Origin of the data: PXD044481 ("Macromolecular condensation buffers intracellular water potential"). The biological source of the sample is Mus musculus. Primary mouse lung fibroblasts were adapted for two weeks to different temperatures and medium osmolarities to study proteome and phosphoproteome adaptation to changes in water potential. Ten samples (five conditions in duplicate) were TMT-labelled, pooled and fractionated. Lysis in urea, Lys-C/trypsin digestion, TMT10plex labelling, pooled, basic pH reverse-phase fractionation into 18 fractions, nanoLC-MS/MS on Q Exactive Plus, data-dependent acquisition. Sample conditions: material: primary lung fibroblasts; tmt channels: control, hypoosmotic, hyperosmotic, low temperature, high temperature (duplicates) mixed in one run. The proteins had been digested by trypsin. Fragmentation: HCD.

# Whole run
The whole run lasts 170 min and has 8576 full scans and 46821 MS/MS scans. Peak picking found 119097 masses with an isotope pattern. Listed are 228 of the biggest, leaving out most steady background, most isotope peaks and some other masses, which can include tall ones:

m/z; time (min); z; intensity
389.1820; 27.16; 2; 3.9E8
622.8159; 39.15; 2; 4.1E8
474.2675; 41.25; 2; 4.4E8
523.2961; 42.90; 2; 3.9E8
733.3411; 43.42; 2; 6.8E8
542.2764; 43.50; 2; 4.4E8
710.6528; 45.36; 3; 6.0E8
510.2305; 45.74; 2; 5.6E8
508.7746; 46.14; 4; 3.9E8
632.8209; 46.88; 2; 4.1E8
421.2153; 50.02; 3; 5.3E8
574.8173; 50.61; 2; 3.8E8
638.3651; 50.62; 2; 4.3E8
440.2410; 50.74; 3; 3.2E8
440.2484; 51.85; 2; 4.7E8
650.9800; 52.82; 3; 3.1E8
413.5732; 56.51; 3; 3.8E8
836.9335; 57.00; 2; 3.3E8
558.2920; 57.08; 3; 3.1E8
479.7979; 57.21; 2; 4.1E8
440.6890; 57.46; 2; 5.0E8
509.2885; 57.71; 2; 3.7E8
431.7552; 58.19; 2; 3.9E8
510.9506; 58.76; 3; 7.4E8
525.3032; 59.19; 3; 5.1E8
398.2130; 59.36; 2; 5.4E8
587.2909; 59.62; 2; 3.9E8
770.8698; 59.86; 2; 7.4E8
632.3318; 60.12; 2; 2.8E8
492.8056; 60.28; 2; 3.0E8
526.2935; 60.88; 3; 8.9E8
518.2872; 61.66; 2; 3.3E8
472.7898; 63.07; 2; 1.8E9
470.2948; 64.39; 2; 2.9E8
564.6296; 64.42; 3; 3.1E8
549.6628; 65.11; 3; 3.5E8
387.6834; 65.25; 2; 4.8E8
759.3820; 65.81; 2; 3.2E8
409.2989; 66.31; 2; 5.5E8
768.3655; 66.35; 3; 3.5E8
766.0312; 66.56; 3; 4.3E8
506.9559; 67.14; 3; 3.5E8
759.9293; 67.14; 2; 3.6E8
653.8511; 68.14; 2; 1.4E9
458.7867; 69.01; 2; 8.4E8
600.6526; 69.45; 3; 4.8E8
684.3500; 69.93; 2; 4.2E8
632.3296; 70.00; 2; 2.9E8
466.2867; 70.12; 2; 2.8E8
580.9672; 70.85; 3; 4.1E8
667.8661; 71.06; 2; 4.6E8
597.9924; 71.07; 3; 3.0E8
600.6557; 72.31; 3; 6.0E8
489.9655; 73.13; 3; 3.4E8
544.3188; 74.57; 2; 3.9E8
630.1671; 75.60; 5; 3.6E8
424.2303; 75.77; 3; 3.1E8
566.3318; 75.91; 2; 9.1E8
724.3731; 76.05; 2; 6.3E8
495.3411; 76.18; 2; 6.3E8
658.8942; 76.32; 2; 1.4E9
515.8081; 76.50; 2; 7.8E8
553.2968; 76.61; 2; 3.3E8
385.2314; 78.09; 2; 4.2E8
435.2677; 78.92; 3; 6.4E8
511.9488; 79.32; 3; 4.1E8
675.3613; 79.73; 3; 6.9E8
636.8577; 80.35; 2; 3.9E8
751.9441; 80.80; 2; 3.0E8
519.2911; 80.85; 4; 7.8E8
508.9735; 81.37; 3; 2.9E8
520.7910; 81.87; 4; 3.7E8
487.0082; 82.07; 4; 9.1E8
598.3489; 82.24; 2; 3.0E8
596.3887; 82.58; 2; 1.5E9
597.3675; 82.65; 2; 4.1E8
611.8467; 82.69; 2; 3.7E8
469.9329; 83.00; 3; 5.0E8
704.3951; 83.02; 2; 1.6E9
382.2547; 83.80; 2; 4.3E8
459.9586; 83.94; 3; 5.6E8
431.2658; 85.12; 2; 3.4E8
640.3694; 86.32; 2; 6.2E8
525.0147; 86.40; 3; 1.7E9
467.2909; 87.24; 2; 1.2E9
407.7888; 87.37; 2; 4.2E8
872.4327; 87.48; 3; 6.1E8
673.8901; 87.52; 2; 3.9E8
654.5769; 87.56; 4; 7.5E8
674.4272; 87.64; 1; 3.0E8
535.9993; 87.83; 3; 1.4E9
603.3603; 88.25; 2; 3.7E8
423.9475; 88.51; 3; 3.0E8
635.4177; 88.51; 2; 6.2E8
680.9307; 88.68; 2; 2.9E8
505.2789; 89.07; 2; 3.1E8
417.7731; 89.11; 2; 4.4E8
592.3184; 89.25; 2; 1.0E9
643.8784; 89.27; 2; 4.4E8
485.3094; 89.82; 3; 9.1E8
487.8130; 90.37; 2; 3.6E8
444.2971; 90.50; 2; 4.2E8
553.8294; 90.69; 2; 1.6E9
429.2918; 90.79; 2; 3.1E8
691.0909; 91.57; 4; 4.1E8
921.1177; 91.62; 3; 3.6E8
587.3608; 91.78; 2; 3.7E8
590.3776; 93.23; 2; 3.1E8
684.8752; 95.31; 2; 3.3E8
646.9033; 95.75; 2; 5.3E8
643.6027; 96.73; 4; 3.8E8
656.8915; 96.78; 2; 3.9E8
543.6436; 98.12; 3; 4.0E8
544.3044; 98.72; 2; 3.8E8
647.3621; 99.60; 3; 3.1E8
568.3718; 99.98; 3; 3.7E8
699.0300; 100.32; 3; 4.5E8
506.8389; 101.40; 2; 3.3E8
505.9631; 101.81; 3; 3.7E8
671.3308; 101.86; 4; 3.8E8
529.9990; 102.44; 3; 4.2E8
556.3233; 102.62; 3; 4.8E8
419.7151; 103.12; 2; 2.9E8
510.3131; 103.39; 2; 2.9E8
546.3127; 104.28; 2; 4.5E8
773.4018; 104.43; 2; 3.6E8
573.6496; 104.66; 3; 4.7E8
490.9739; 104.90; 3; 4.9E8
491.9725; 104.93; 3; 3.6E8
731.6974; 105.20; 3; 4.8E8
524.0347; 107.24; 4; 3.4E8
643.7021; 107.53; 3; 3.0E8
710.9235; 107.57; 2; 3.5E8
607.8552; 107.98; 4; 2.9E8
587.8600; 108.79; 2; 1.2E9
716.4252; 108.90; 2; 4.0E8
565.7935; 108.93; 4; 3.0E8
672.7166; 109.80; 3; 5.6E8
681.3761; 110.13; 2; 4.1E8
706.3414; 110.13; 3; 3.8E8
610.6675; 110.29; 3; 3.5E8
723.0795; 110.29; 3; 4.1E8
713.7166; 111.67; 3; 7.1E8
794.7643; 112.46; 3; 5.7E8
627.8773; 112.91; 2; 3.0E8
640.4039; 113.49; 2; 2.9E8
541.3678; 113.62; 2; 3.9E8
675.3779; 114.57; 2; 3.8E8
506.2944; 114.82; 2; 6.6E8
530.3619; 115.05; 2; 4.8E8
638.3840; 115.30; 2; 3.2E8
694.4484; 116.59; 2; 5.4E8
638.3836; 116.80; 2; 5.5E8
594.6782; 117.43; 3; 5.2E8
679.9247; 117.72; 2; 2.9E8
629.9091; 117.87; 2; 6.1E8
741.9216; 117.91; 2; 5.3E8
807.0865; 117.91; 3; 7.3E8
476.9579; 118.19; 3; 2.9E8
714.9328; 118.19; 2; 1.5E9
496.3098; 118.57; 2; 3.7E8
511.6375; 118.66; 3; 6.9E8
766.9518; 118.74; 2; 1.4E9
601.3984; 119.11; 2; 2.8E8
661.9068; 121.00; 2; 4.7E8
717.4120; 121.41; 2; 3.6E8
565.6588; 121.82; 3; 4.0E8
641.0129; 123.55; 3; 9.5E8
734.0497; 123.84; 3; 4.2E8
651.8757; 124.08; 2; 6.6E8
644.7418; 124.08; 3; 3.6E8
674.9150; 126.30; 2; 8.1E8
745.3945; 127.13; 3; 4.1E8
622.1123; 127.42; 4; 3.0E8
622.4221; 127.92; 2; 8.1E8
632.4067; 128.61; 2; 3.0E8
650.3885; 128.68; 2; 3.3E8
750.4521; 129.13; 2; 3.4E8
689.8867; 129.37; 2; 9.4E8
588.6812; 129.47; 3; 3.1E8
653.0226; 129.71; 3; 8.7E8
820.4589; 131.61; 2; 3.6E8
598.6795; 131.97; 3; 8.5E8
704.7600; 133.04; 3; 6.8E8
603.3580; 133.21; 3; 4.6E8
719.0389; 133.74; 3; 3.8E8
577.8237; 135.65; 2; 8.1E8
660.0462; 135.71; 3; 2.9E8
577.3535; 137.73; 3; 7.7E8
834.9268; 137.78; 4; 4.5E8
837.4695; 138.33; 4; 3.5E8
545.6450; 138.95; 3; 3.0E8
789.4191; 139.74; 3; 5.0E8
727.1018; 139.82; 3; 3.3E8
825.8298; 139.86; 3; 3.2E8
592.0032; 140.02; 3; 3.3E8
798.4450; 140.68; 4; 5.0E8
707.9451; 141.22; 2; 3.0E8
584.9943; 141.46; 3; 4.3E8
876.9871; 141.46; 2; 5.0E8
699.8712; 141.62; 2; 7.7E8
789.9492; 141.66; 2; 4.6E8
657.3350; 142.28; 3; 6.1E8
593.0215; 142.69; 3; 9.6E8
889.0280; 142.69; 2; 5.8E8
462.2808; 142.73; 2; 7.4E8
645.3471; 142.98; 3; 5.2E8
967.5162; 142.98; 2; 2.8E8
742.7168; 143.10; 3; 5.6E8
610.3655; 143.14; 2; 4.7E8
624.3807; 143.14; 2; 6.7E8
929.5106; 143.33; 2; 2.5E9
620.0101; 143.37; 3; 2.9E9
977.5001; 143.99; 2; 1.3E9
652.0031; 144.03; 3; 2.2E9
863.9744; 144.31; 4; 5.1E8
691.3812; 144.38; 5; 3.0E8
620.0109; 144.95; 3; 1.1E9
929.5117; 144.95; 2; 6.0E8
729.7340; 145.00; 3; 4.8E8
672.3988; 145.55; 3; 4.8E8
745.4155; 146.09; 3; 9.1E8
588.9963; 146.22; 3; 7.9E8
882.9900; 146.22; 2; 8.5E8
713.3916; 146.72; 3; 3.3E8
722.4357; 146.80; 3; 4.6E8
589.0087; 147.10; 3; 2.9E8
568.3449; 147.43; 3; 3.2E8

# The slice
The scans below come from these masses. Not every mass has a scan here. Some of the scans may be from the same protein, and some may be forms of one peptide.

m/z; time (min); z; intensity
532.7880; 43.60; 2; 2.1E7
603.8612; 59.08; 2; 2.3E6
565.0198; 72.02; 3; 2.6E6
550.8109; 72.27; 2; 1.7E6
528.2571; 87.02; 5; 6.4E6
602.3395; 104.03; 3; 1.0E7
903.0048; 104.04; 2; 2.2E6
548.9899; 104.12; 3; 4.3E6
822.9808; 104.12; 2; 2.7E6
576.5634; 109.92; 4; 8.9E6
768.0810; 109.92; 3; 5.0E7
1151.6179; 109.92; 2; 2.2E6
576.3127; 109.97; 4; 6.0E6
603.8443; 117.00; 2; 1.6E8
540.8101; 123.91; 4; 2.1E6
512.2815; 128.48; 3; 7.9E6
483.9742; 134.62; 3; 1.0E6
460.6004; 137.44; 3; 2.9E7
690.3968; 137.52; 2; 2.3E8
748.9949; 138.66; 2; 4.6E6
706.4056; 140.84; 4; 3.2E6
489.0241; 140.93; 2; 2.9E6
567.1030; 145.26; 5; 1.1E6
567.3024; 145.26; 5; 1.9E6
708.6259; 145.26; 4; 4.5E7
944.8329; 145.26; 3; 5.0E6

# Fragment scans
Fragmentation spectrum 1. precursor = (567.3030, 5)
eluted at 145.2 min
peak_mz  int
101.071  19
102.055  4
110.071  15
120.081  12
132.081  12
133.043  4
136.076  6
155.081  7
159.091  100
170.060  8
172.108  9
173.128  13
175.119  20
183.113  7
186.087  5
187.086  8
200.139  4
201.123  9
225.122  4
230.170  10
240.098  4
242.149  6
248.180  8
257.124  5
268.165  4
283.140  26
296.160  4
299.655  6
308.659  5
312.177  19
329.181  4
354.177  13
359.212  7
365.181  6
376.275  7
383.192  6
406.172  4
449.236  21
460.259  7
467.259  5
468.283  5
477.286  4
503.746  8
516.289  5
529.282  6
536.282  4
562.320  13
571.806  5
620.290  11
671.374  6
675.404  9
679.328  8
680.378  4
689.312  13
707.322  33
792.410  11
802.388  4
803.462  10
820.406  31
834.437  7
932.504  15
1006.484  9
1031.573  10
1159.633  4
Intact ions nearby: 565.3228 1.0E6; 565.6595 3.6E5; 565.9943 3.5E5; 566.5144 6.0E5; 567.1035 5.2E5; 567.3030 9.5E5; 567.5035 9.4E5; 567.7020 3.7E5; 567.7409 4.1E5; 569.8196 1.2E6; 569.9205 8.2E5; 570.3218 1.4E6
Peak labels:
175.119  y1 +R
312.177  y2 +H
449.236  y3 +H
225.122  y3(2+)
562.320  y4 +L
675.404  y5 +L
803.462  y6 +Q
932.504  y7 +E
1031.573  y8 +V
516.289  y8(2+)
1159.633  y9 +Q
680.378  y11(2+) +SL
359.212  b1 +[TMT6plex]-E
460.259  b2 +T
620.290  b3 +C[Carbamidomethyl]
707.322  b4 +S
820.406  b5 +L
1006.484  b6 +W
571.806  y9-NH3(2+)
689.312  b4-H2O
802.388  b5-H2O
679.328  a4
792.410  a5
155.081  internal-PG
173.128  internal-SL-CO
183.113  internal-SL-H2O
186.087  internal-GQ
201.123  internal-SL
242.149  internal-LQ
257.124  internal-GQA
283.140  internal-PGQ
329.181  internal-SLQ
354.177  internal-PGQA
467.259  internal-PGQAL
101.071  imm(Q)
102.055  imm(E)
110.071  imm(H)
133.043  imm(C(cam))
159.091  imm(W)
230.170  tag ion
Likeliest peptide: [TMT6plex]-ETC[Carbamidomethyl]SLWPGQALSLQVEQLLHHR with an M+1 precursor
Chance of being right: 99%
From: Spermidine synthase (Srm, Q64674)

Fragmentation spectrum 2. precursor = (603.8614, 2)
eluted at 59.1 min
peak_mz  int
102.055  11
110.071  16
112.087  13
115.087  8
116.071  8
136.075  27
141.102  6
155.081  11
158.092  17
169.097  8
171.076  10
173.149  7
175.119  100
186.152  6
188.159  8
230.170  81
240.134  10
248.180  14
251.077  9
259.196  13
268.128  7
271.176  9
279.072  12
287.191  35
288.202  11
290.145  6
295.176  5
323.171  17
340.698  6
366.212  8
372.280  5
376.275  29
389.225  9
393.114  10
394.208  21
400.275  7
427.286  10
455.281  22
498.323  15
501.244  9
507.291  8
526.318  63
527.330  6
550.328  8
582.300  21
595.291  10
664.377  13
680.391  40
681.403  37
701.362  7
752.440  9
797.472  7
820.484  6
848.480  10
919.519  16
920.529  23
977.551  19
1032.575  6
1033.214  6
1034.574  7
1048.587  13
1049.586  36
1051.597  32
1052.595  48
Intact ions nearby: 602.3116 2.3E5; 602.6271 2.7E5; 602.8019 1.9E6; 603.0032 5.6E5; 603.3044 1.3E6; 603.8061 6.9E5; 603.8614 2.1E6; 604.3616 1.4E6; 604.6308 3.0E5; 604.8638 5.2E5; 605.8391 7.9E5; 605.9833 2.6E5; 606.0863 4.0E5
Peak labels:
175.119  y1 +R
288.202  y2 +I
527.330  y5 +PAA
681.403  y7 +PG
752.440  y8 +A
920.529  y10 +PA
287.191  b1 +[TMT6plex]-G
455.281  b3 +PA
526.318  b4 +A
680.391  b6 +PG
848.480  b8 +PA
919.519  b9 +A
158.092  y1-NH3
271.176  y2-NH3
664.377  y7-NH3
259.196  a1
427.286  a3
498.323  a4
820.484  a8
240.134  internal-PAA
323.171  internal-APGP
394.208  internal-PAAPG
507.291  internal-PGPAAI
112.087  imm(R-NH3)
230.170  tag ion
Likeliest peptide: [TMT6plex]-GPAAPGPAAIR
Chance of being right: 99%
From: Spermidine synthase (Srm, Q64674)

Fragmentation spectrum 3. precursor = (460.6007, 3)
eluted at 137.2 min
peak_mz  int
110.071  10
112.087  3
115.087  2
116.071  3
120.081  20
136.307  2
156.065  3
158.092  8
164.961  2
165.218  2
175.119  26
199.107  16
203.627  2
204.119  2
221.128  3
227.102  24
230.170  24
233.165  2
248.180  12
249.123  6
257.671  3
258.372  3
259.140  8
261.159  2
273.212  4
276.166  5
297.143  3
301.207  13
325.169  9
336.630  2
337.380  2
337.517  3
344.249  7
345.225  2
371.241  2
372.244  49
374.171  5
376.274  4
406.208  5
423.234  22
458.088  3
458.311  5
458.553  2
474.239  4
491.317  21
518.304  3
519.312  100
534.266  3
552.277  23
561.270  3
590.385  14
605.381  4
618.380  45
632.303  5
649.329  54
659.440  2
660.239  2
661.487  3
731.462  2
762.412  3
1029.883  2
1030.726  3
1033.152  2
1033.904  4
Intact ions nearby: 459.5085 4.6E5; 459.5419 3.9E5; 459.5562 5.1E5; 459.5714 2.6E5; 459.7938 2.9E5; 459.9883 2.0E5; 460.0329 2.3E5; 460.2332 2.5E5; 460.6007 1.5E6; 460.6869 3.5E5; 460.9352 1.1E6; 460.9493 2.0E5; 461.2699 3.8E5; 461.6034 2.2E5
Peak labels:
175.119  y1 +R
276.166  y2 +T
423.234  y3 +F
552.277  y4 +E
649.329  y5 +P
325.169  y5(2+)
762.412  y6 +L
301.207  b1 +[TMT6plex]-A
372.244  b2 +A
519.312  b3 +F
618.380  b4 +V
731.462  b5 +L
158.092  y1-NH3
259.140  y2-NH3
406.208  y3-NH3
534.266  y4-H2O
632.303  y5-NH3
273.212  a1
344.249  a2
491.317  a3
590.385  a4
199.107  internal-PE-CO
221.128  internal-FT-CO
227.102  internal-PE
249.123  internal-FT
374.171  internal-PEF
112.087  imm(R-NH3)
120.081  imm(F)
230.170  tag ion
Likeliest peptide: [TMT6plex]-AAFVLPEFTR
Chance of being right: 99%
From: Spermidine synthase (Srm, Q64674)

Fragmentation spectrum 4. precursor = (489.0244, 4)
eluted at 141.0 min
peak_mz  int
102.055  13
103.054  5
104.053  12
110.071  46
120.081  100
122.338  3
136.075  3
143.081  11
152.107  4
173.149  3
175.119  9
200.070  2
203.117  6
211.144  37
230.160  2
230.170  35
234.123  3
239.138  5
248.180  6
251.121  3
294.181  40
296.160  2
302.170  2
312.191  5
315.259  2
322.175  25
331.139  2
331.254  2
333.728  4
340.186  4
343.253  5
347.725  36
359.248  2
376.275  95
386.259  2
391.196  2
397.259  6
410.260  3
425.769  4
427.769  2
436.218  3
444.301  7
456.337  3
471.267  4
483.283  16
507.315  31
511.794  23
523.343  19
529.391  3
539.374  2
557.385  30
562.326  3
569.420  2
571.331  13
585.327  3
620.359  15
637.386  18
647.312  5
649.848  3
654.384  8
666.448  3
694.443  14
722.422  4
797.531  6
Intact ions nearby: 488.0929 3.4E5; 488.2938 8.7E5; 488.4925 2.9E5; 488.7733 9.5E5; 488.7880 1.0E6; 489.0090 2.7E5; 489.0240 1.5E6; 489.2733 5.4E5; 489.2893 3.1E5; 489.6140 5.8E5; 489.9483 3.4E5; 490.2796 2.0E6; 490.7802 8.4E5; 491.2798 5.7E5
Peak labels:
376.275  y1 +K[TMT6plex]
507.315  y2 +M
654.384  y3 +F
343.253  b1 +[TMT6plex]-L
444.301  b2 +T
557.385  b3 +L
694.443  b4 +H
347.725  b4(2+)
397.259  b5(2+) +V
425.769  b6(2+) +G
483.283  b7(2+) +D
511.794  b8(2+) +G
585.327  b9(2+) +F
649.848  b10(2+) +E
359.248  y1-NH3
539.374  b3-H2O
315.259  a1
529.391  a3
666.448  a4
102.055  imm(E)
104.053  imm(M)
110.071  imm(H)
120.081  imm(F)
230.170  tag ion
Likeliest peptide: [TMT6plex]-LTLHVGDGFEFMK[TMT6plex] with an M+1 precursor
Chance of being right: 99%
From: Spermidine synthase (Srm, Q64674)

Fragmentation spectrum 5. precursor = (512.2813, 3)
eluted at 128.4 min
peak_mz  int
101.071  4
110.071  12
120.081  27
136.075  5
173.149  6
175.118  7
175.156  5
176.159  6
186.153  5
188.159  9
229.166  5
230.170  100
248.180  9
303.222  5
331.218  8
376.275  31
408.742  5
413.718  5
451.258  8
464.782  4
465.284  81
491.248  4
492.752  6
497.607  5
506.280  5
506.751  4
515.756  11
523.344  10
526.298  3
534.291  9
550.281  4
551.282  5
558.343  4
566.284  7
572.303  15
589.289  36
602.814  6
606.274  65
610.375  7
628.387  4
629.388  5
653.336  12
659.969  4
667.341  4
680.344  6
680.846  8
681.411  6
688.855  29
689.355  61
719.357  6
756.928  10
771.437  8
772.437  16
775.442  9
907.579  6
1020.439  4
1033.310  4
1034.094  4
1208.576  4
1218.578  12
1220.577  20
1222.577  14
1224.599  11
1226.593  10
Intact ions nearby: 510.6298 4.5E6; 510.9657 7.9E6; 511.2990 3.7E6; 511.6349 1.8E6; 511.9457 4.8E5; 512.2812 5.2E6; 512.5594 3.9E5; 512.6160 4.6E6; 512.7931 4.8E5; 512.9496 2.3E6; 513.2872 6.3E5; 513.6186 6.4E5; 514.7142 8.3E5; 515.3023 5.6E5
Peak labels: none
Likeliest peptide: unknown

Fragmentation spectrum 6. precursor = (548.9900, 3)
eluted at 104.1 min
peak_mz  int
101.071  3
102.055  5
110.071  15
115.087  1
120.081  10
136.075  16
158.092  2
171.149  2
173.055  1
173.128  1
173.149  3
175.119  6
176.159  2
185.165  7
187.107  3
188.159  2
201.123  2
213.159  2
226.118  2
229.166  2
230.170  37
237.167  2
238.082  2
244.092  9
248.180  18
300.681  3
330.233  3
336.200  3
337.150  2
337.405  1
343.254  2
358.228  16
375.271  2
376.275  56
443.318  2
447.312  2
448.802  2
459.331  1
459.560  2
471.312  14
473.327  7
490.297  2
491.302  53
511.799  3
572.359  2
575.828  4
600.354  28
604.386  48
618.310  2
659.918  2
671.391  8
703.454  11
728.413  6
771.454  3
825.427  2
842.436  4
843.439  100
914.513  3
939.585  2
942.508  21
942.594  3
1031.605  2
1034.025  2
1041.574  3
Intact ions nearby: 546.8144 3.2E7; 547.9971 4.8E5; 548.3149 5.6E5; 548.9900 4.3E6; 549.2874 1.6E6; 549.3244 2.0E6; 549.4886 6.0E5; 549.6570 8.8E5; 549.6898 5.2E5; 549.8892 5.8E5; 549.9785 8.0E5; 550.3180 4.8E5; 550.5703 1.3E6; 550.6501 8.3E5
Peak labels:
376.275  y1 +K[TMT6plex]
491.302  y2 +D
604.386  y3 +L
703.454  y4 +V
358.228  b1 +[TMT6plex]-Q
471.312  b2 +L
600.354  b3 +E
671.391  b4 +A
728.413  b5 +G
843.439  b6 +D
942.508  b7 +V
1041.574  b8 +V
825.427  b6-H2O
330.233  a1
443.318  a2
572.359  a3
914.513  a7
173.055  internal-GD
185.165  internal-VL-CO
213.159  internal-VL
244.092  internal-AGD
101.071  imm(Q)
102.055  imm(E)
230.170  tag ion
Likeliest peptide: [TMT6plex]-QLEAGDVVLDK[TMT6plex]
Chance of being right: 99%
From: AFG2-interacting ribosome maturation factor (Airim, Q499E6)

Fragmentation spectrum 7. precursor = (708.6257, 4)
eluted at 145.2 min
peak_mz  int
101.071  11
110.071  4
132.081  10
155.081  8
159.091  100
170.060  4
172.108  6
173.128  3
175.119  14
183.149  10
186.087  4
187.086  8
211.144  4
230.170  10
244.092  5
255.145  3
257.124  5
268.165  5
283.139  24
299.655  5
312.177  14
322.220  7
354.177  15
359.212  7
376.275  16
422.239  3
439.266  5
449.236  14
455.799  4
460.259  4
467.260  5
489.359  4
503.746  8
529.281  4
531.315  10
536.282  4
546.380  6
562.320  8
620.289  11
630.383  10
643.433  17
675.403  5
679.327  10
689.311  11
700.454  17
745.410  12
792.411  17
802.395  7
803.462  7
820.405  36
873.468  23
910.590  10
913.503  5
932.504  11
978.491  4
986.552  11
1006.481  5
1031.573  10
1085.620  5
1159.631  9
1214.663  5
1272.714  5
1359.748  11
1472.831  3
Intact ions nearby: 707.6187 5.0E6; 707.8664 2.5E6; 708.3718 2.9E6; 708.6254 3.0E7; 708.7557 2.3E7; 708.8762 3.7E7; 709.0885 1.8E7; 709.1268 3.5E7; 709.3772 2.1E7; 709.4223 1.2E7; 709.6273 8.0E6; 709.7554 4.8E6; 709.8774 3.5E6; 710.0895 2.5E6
Peak labels:
175.119  y1 +R
312.177  y2 +H
449.236  y3 +H
562.320  y4 +L
675.403  y5 +L
803.462  y6 +Q
932.504  y7 +E
1031.573  y8 +V
1159.631  y9 +Q
1272.714  y10 +L
1359.748  y11 +S
1472.831  y12 +L
913.503  y16(2+)
359.212  b1 +[TMT6plex]-E
460.259  b2 +T
620.289  b3 +C[Carbamidomethyl]
820.405  b5 +SL
1006.481  b6 +W
689.311  b4-H2O
802.395  b5-H2O
792.411  a5
978.491  a6
155.081  internal-PG
186.087  internal-GQ
257.124  internal-GQA
283.139  internal-PGQ
354.177  internal-PGQA
467.260  internal-PGQAL
101.071  imm(Q)
110.071  imm(H)
159.091  imm(W)
230.170  tag ion
Likeliest peptide: [TMT6plex]-ETC[Carbamidomethyl]SLWPGQALSLQVEQLLHHR
Chance of being right: 99%
From: Spermidine synthase (Srm, Q64674)
Likely interfering peptide: [TMT6plex]-MGLVDQLVEPLGPGIK[TMT6plex] (3+), giving y1 376.275, y2 489.359, b3 531.315, y3 546.380, b4 630.383, y4 643.433, y5 700.454, b5 745.410, b6 873.468, y7 910.590, b7 986.552, b8 1085.620, b9 1214.663

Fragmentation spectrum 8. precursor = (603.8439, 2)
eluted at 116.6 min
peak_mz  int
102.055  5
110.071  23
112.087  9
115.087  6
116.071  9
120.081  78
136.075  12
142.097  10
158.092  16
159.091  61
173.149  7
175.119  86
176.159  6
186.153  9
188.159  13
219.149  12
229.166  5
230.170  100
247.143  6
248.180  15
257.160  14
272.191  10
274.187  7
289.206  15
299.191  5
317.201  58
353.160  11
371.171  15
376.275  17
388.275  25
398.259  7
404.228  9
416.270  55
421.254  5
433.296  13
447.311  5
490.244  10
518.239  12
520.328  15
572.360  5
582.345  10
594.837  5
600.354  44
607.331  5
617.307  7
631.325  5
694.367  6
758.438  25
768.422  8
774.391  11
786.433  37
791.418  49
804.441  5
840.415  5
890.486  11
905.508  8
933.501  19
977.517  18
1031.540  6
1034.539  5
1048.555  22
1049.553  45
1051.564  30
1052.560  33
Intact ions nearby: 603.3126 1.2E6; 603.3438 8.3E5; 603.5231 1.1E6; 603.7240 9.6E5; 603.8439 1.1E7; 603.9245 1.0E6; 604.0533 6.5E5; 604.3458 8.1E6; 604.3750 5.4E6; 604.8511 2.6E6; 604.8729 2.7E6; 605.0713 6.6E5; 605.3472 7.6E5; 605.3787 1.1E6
Peak labels:
175.119  y1 +R
274.187  y2 +V
421.254  y3 +F
607.331  y4 +W
694.367  y5 +S
791.418  y6 +P
890.486  y7 +V
317.201  b1 +[TMT6plex]-S
416.270  b2 +V
600.354  b4 +PS
786.433  b5 +W
933.501  b6 +F
158.092  y1-NH3
257.160  y2-NH3
404.228  y3-NH3
774.391  y6-NH3
398.259  b2-H2O
582.345  b4-H2O
768.422  b5-H2O
289.206  a1
388.275  a2
572.360  a4
758.438  a5
905.508  a6
594.837  precursor-H2O(2+)
219.149  internal-FV-CO
247.143  internal-FV
353.160  internal-PSW-H2O
371.171  internal-PSW
518.239  internal-PSWF
617.307  internal-PSWFV
112.087  imm(R-NH3)
120.081  imm(F)
159.091  imm(W)
230.170  tag ion
Likeliest peptide: [TMT6plex]-SVPSWFVR
Chance of being right: 99%
From: Isoleucine--tRNA ligase, cytoplasmic (Iars1, Q8BU30)

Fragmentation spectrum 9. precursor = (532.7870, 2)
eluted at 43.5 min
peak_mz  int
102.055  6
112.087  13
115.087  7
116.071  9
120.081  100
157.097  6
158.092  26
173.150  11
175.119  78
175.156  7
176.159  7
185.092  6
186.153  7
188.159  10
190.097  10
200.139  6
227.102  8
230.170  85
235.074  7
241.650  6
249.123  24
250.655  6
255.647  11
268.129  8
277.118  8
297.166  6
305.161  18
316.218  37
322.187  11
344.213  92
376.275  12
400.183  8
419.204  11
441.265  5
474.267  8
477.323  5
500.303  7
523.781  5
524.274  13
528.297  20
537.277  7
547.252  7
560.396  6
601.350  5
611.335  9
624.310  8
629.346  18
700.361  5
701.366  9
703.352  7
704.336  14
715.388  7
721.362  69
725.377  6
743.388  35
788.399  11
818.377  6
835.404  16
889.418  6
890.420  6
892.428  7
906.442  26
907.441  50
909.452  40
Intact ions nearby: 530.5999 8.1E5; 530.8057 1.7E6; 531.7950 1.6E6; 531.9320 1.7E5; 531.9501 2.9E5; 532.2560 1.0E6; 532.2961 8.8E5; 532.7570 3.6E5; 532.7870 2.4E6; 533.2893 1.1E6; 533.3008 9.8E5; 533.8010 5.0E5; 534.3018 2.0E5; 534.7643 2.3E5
Peak labels:
175.119  y1 +R
322.187  y2 +F
537.277  y4 +TN
624.310  y5 +S
721.362  y6 +P
344.213  b1 +[TMT6plex]-N
441.265  b2 +P
528.297  b3 +S
629.346  b4 +T
743.388  b5 +N
158.092  y1-NH3
305.161  y2-NH3
419.204  y3-NH3
703.352  y6-H2O
704.336  y6-NH3
611.335  b4-H2O
725.377  b5-H2O
316.218  a1
500.303  a3
601.350  a4
523.781  precursor-H2O(2+)
524.274  precursor-NH3(2+)
157.097  internal-PS-CO
185.092  internal-PS
400.183  internal-PSTN
547.252  internal-PSTNF
112.087  imm(R-NH3)
120.081  imm(F)
230.170  tag ion
Likeliest peptide: [TMT6plex]-NPSTNFR
Chance of being right: 99%
From: Spermidine synthase (Srm, Q64674)

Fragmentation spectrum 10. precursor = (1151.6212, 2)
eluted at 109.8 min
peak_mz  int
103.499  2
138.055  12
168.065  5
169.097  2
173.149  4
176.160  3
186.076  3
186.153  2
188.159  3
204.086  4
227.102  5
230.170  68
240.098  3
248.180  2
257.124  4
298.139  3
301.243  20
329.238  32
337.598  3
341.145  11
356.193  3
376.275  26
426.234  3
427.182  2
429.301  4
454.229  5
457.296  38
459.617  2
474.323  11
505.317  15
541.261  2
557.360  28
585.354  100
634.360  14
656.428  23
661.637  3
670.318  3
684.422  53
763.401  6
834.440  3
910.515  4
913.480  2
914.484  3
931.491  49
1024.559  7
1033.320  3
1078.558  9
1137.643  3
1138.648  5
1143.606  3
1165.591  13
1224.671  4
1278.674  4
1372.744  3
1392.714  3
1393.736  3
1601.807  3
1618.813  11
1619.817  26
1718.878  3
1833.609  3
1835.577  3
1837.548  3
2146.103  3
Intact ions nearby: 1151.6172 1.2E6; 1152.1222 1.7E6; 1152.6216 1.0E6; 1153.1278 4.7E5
Peak labels:
376.275  y1 +K[TMT6plex]
505.317  y2 +E
634.360  y3 +E
763.401  y4 +E
834.440  y5 +A
931.491  y6 +P
1078.558  y7 +F
1165.591  y8 +S
1278.674  y9 +I
1392.714  y10 +N
1618.813  y12 +PE
329.238  b1 +[TMT6plex]-V
457.296  b2 +Q
585.354  b3 +Q
684.422  b4 +V
910.515  b6 +PE
1024.559  b7 +N
1137.643  b8 +I
1224.671  b9 +S
913.480  y6-H2O
301.243  a1
429.301  a2
557.360  a3
656.428  a4
169.097  internal-PA
227.102  internal-PE
257.124  internal-QQ
298.139  internal-PAE
341.145  internal-PEN
356.193  internal-QQV
427.182  internal-PAEE
454.229  internal-QVPE
541.261  internal-PENIS
230.170  tag ion
Likeliest peptide: [TMT6plex]-VQQVPENISFPAEEEK[TMT6plex]
Chance of being right: 99%
From: Isoleucine--tRNA ligase, cytoplasmic (Iars1, Q8BU30)

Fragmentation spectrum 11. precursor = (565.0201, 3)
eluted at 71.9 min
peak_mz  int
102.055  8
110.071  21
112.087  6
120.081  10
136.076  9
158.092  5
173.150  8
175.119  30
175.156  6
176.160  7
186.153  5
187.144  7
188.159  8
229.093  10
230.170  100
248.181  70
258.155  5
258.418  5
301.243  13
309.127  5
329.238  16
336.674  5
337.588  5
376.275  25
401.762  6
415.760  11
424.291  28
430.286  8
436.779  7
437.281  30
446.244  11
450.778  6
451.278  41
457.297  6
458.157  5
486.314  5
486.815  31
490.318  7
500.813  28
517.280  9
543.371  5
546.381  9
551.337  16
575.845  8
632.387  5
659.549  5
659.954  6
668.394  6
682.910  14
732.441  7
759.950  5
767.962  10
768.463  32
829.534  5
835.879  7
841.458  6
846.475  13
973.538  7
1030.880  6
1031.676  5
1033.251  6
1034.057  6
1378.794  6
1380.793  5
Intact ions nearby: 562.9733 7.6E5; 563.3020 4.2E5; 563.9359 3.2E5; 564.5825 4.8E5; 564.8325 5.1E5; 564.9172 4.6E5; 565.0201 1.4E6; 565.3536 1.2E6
Peak labels:
376.275  y1 +K[TMT6plex]
490.318  y2 +N
424.291  y3(2+) +K[TMT6plex]
575.845  y6(2+) +STD
632.387  y7(2+) +L
682.910  y8(2+) +T
329.238  b1 +[TMT6plex]-V
430.286  b2 +T
543.371  b3 +L
846.475  b6 +STD
301.243  a1
230.170  tag ion
Likeliest peptide: [TMT6plex]-VTLSTDK[TMT6plex]NK[TMT6plex]
Chance of being right: 99%
From: Isoleucine--tRNA ligase, cytoplasmic (Iars1, Q8BU30)

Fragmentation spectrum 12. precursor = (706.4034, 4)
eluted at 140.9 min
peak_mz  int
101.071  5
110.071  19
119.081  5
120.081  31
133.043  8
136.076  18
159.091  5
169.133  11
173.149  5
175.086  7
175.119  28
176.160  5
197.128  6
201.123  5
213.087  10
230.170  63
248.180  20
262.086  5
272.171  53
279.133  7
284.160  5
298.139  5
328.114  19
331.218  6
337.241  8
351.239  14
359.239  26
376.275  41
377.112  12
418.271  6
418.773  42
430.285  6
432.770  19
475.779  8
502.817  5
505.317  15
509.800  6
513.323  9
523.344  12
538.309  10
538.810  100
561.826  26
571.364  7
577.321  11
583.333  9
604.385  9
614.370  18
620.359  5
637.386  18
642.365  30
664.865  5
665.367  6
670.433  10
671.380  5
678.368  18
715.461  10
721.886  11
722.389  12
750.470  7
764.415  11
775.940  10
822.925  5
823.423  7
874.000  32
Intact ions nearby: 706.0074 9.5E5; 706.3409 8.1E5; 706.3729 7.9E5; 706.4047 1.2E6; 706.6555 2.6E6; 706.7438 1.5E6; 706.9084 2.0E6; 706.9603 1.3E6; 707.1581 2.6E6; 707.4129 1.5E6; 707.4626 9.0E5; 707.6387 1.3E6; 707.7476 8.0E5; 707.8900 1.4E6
Peak labels:
175.119  y1 +R
359.239  y3 +AL
561.826  y8(2+)
775.940  y12(2+)
874.000  y14(2+) +PV
351.239  b2(2+) +[TMT6plex]-K[TMT6plex]N
432.770  b3(2+) +Y
538.810  b5(2+) +PD
671.380  b8-H2O(2+)
284.160  internal-PVS
136.076  imm(Y)
230.170  tag ion
Likeliest peptide: [TMT6plex]-K[TMT6plex]NYPDPVSIIDK[TMT6plex]YGADALR
Chance of being right: 90%
From: Isoleucine--tRNA ligase, cytoplasmic (Iars1, Q8BU30)

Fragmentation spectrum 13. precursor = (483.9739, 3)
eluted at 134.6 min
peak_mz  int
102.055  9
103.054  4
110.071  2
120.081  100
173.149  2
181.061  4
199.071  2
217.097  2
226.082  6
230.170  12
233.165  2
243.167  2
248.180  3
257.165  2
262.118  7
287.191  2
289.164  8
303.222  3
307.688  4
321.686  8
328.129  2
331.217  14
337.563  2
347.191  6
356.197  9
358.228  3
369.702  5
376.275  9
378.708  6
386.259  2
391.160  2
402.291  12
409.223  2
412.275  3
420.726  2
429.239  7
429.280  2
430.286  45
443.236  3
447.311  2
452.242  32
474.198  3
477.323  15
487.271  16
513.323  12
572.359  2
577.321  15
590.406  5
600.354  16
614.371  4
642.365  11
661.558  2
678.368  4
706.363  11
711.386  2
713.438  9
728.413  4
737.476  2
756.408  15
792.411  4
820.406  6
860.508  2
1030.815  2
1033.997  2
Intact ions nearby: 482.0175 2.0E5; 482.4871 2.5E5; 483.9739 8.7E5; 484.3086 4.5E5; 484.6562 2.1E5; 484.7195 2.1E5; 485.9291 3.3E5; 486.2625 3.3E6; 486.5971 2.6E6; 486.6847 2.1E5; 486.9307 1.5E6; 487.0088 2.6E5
Peak labels:
376.275  y1 +K[TMT6plex]
477.323  y2 +T
590.406  y3 +L
737.476  y4 +F
358.228  b1 +[TMT6plex]-Q
487.271  b2 +E
600.354  b3 +L
713.438  b4 +I
860.508  b5 +F
287.191  y3-NH3(2+)
572.359  a3
102.055  imm(E)
120.081  imm(F)
230.170  tag ion
Likeliest peptide: [TMT6plex]-QELIFLTK[TMT6plex]
Chance of being right: 99%
From: Tax1-binding protein 1 homolog (Tax1bp1, Q3UKC1)

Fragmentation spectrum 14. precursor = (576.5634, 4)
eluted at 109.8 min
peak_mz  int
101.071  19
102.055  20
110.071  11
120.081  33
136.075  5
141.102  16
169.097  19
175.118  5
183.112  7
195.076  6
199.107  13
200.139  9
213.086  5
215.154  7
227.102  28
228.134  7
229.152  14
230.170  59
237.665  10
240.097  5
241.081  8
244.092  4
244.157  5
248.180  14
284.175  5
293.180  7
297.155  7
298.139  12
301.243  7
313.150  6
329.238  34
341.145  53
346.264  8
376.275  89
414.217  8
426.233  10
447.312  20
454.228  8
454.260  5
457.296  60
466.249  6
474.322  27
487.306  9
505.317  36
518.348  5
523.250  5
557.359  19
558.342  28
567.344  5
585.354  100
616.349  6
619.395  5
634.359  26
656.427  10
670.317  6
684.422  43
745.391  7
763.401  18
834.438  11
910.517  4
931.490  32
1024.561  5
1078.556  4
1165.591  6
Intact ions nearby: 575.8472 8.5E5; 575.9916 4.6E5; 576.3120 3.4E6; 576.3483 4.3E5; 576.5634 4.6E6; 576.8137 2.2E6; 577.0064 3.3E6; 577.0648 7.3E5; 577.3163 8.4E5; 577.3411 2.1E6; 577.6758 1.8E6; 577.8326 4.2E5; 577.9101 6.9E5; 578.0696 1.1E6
Peak labels:
376.275  y1 +K[TMT6plex]
505.317  y2 +E
634.359  y3 +E
763.401  y4 +E
834.438  y5 +A
931.490  y6 +P
466.249  y6(2+)
1078.556  y7 +F
1165.591  y8 +S
329.238  b1 +[TMT6plex]-V
457.296  b2 +Q
585.354  b3 +Q
684.422  b4 +V
910.517  b6 +PE
1024.561  b7 +N
487.306  y2-H2O
244.157  y2-H2O(2+)
616.349  y3-H2O
745.391  y4-H2O
567.344  b3-H2O
301.243  a1
557.359  a3
656.427  a4
141.102  internal-PA-CO
169.097  internal-PA
199.107  internal-PE-CO
200.139  internal-QV-CO
227.102  internal-PE
228.134  internal-QV
244.092  internal-EN
298.139  internal-PAE
341.145  internal-PEN
454.228  internal-QVPE
101.071  imm(Q)
102.055  imm(E)
120.081  imm(F)
230.170  tag ion
Likeliest peptide: [TMT6plex]-VQQVPENISFPAEEEK[TMT6plex] with an M+1 precursor
Chance of being right: 99%
From: Isoleucine--tRNA ligase, cytoplasmic (Iars1, Q8BU30)

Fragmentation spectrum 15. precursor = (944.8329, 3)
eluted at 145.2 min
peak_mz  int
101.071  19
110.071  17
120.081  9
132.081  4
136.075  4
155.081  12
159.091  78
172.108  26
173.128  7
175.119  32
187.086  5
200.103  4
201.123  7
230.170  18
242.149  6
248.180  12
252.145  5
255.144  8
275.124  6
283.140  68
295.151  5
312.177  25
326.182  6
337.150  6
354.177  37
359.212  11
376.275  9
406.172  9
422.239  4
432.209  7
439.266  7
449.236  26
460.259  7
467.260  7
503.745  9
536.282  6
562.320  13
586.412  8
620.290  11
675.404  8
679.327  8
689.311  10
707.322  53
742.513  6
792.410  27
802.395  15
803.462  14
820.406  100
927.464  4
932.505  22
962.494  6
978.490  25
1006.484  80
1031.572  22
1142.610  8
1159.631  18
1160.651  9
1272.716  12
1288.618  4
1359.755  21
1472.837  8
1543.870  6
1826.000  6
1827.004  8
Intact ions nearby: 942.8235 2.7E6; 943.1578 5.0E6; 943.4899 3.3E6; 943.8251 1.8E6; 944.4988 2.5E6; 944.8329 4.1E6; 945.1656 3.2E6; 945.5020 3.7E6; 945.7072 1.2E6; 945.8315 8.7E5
Peak labels:
175.119  y1 +R
312.177  y2 +H
449.236  y3 +H
562.320  y4 +L
675.404  y5 +L
803.462  y6 +Q
932.505  y7 +E
1031.572  y8 +V
1159.631  y9 +Q
1272.716  y10 +L
1359.755  y11 +S
1472.837  y12 +L
1543.870  y13 +A
1826.000  y16 +PGQ
359.212  b1 +[TMT6plex]-E
460.259  b2 +T
620.290  b3 +C[Carbamidomethyl]
707.322  b4 +S
820.406  b5 +L
1006.484  b6 +W
1288.618  b9 +PGQ
295.151  y2-NH3
432.209  y3-NH3
1142.610  y9-NH3
689.311  b4-H2O
802.395  b5-H2O
679.327  a4
792.410  a5
978.490  a6
155.081  internal-PG
172.108  internal-QA-CO
173.128  internal-SL-CO
200.103  internal-QA
201.123  internal-SL
242.149  internal-LQ
275.124  internal-HH
283.140  internal-PGQ
354.177  internal-PGQA
467.260  internal-PGQAL
101.071  imm(Q)
110.071  imm(H)
159.091  imm(W)
230.170  tag ion
1827.004  y16 M+1
Likeliest peptide: [TMT6plex]-ETC[Carbamidomethyl]SLWPGQALSLQVEQLLHHR with an M+1 precursor
Chance of being right: 99%
From: Spermidine synthase (Srm, Q64674)

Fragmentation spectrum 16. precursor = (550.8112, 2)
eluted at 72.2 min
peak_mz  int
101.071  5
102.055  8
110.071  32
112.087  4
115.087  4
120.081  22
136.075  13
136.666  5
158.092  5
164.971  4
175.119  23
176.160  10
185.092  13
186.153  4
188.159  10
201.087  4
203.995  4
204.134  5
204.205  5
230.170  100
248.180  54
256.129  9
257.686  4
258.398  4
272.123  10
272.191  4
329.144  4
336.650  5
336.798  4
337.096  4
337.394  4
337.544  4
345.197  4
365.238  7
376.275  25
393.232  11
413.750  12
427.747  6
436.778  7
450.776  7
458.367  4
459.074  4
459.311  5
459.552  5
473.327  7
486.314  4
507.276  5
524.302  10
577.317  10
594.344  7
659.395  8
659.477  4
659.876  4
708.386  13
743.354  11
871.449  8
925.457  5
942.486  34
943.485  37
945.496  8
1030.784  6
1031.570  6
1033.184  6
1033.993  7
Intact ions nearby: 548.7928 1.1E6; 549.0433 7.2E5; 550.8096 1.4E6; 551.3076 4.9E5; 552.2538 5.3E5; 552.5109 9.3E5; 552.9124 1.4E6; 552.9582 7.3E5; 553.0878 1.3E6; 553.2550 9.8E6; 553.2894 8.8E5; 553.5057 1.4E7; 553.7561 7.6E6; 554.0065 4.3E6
Peak labels: none
Likeliest peptide: no confident match

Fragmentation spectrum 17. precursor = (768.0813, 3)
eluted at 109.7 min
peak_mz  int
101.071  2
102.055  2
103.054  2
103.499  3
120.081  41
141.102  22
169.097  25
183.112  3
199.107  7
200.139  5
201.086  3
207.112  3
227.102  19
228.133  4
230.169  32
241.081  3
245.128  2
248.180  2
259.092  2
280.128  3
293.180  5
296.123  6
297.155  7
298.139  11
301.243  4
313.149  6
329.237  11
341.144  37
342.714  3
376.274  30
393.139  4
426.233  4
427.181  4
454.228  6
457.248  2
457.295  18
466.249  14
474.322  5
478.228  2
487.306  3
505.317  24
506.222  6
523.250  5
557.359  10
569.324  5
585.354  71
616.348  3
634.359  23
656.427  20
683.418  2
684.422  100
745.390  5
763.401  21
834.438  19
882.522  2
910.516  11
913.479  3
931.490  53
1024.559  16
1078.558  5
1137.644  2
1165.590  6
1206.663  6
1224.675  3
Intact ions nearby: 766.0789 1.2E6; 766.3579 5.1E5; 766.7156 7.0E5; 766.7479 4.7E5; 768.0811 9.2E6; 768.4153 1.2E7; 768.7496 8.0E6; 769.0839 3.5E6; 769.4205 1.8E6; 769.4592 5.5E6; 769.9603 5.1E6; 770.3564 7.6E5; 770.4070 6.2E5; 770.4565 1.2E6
Same neutral mass as scan 10, in a different charge state and at about the same time. Recurring here: scan 10's y1, y2, y3, y4, y5, y6, y7 and y8.
Peak labels:
376.274  y1 +K[TMT6plex]
505.317  y2 +E
634.359  y3 +E
763.401  y4 +E
834.438  y5 +A
931.490  y6 +P
466.249  y6(2+)
1078.558  y7 +F
1165.590  y8 +S
329.237  b1 +[TMT6plex]-V
457.295  b2 +Q
585.354  b3 +Q
684.422  b4 +V
910.516  b6 +PE
1024.559  b7 +N
1137.644  b8 +I
1224.675  b9 +S
487.306  y2-H2O
616.348  y3-H2O
745.390  y4-H2O
913.479  y6-H2O
457.248  y6-H2O(2+)
1206.663  b9-H2O
301.243  a1
557.359  a3
656.427  a4
882.522  a6
141.102  internal-PA-CO
169.097  internal-PA
199.107  internal-PE-CO
200.139  internal-QV-CO
201.086  internal-AE
227.102  internal-PE
228.133  internal-QV
241.081  internal-EE-H2O
245.128  internal-FP
259.092  internal-EE
280.128  internal-PAE-H2O
298.139  internal-PAE
341.144  internal-PEN
427.181  internal-PAEE
454.228  internal-QVPE
101.071  imm(Q)
102.055  imm(E)
120.081  imm(F)
230.169  tag ion
Likeliest peptide: [TMT6plex]-VQQVPENISFPAEEEK[TMT6plex]
Chance of being right: 99%
From: Isoleucine--tRNA ligase, cytoplasmic (Iars1, Q8BU30)

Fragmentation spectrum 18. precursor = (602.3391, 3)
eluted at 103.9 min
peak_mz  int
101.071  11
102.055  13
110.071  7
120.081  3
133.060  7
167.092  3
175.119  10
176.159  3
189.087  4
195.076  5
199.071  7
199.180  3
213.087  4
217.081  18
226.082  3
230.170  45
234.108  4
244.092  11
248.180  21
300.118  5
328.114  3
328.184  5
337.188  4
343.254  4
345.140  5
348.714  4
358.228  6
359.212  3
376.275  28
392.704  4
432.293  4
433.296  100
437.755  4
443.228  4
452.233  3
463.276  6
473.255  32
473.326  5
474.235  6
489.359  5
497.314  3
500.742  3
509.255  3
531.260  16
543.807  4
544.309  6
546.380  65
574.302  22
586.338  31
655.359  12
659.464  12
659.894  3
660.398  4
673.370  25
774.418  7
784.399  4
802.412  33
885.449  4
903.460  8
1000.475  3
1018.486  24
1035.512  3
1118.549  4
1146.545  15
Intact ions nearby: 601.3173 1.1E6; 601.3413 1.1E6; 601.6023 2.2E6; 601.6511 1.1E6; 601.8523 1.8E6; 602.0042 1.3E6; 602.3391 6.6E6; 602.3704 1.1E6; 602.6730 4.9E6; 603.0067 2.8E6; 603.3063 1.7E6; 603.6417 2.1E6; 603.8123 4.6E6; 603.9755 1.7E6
Peak labels:
376.275  y1 +K[TMT6plex]
433.296  y2 +G
546.380  y3 +L
659.464  y4 +L
358.228  b1 +[TMT6plex]-Q
473.255  b2 +D
586.338  b3 +L
673.370  b4 +S
802.412  b5 +E
903.460  b6 +T
1018.486  b7 +D
1146.545  b8 +Q
655.359  b4-H2O
784.399  b5-H2O
885.449  b6-H2O
1000.475  b7-H2O
774.418  a5
1118.549  a8
189.087  internal-SE-CO
199.071  internal-SE-H2O
217.081  internal-SE
244.092  internal-DQ
345.140  internal-TDQ
101.071  imm(Q)
102.055  imm(E)
230.170  tag ion
Likeliest peptide: [TMT6plex]-QDLSETDQLLGK[TMT6plex]
Chance of being right: 99%
From: [F-actin]-monooxygenase MICAL1 (Mical1, Q8VDP3)

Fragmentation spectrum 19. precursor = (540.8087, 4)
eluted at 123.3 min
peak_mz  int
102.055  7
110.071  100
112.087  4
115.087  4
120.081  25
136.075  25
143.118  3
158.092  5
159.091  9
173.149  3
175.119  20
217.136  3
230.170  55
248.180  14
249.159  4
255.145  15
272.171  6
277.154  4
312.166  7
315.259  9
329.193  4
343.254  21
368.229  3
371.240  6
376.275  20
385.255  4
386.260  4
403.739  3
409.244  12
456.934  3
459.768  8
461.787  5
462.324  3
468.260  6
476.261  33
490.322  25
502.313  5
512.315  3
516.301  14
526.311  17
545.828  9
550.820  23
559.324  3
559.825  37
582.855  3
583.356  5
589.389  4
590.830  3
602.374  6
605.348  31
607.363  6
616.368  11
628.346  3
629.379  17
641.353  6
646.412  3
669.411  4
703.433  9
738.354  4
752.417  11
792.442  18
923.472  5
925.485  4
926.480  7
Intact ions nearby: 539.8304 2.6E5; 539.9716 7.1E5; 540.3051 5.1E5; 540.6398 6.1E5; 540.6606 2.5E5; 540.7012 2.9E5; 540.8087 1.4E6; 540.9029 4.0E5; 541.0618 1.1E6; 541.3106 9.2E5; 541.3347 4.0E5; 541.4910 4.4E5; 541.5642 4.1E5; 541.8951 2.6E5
Peak labels:
175.119  y1 +R
272.171  y2 +P
385.255  y3 +L
516.301  y4 +M
629.379  y5 +L
792.442  y6 +Y
409.244  b3(2+) +[TMT6plex]-DK[TMT6plex]D
459.768  b4(2+) +T
559.825  b6(2+) +LS
616.368  b7(2+) +I
456.934  b8(3+) +H
158.092  y1-NH3
255.145  y2-NH3
368.229  y3-NH3
550.820  b6-H2O(2+)
607.363  b7-H2O(2+)
249.159  internal-YL-CO
277.154  internal-YL
110.071  imm(H)
112.087  imm(R-NH3)
136.075  imm(Y)
230.170  tag ion
Likeliest peptide: [TMT6plex]-DK[TMT6plex]DTLSIHYLMLPR
Chance of being right: 99%
From: Isoleucine--tRNA ligase, cytoplasmic (Iars1, Q8BU30)

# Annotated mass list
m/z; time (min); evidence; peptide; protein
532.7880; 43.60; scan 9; [TMT6plex]-NPSTNFR; Srm
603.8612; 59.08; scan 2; [TMT6plex]-GPAAPGPAAIR; Srm
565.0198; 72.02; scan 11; [TMT6plex]-VTLSTDK[TMT6plex]NK[TMT6plex]; Iars1
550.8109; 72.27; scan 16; unlabelled; -
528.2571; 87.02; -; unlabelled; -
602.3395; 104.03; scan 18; [TMT6plex]-QDLSETDQLLGK[TMT6plex]; Mical1
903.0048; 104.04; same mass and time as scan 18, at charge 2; [TMT6plex]-QDLSETDQLLGK[TMT6plex]; Mical1
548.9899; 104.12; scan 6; [TMT6plex]-QLEAGDVVLDK[TMT6plex]; Airim
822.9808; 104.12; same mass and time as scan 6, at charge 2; [TMT6plex]-QLEAGDVVLDK[TMT6plex]; Airim
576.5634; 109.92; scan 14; [TMT6plex]-VQQVPENISFPAEEEK[TMT6plex] with an M+1 precursor; Iars1
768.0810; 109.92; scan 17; [TMT6plex]-VQQVPENISFPAEEEK[TMT6plex]; Iars1
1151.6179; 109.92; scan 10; [TMT6plex]-VQQVPENISFPAEEEK[TMT6plex]; Iars1
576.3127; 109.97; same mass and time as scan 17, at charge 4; [TMT6plex]-VQQVPENISFPAEEEK[TMT6plex]; Iars1
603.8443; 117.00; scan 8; [TMT6plex]-SVPSWFVR; Iars1
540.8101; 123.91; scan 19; [TMT6plex]-DK[TMT6plex]DTLSIHYLMLPR; Iars1
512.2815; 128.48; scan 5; unlabelled; -
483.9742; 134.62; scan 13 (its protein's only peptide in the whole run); [TMT6plex]-QELIFLTK[TMT6plex]; Tax1bp1 (rests on one peptide)
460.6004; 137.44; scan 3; [TMT6plex]-AAFVLPEFTR; Srm
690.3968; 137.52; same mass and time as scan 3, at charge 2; [TMT6plex]-AAFVLPEFTR; Srm
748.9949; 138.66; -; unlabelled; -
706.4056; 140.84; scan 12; [TMT6plex]-K[TMT6plex]NYPDPVSIIDK[TMT6plex]YGADALR; Iars1
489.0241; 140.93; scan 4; [TMT6plex]-LTLHVGDGFEFMK[TMT6plex] with an M+1 precursor; Srm
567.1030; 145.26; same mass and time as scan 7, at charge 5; [TMT6plex]-ETC[Carbamidomethyl]SLWPGQALSLQVEQLLHHR; Srm
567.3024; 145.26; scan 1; [TMT6plex]-ETC[Carbamidomethyl]SLWPGQALSLQVEQLLHHR with an M+1 precursor; Srm
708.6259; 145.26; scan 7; [TMT6plex]-ETC[Carbamidomethyl]SLWPGQALSLQVEQLLHHR; Srm
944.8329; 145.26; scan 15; [TMT6plex]-ETC[Carbamidomethyl]SLWPGQALSLQVEQLLHHR with an M+1 precursor; Srm

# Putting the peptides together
- Scans 1, 2, 3, 4, 7, 9 and 15: 5 peptides of Spermidine synthase (Srm, Q64674). These scans cover residues 7-17, 23-44, 149-161, 254-260 and 286-295 of its 302 residues.
- Scans 8, 10, 11, 12, 14, 17 and 19: 5 peptides of Isoleucine--tRNA ligase, cytoplasmic (Iars1, Q8BU30). These scans cover residues 2-17, 411-418, 606-624, 795-808 and 879-887 of its 1262 residues.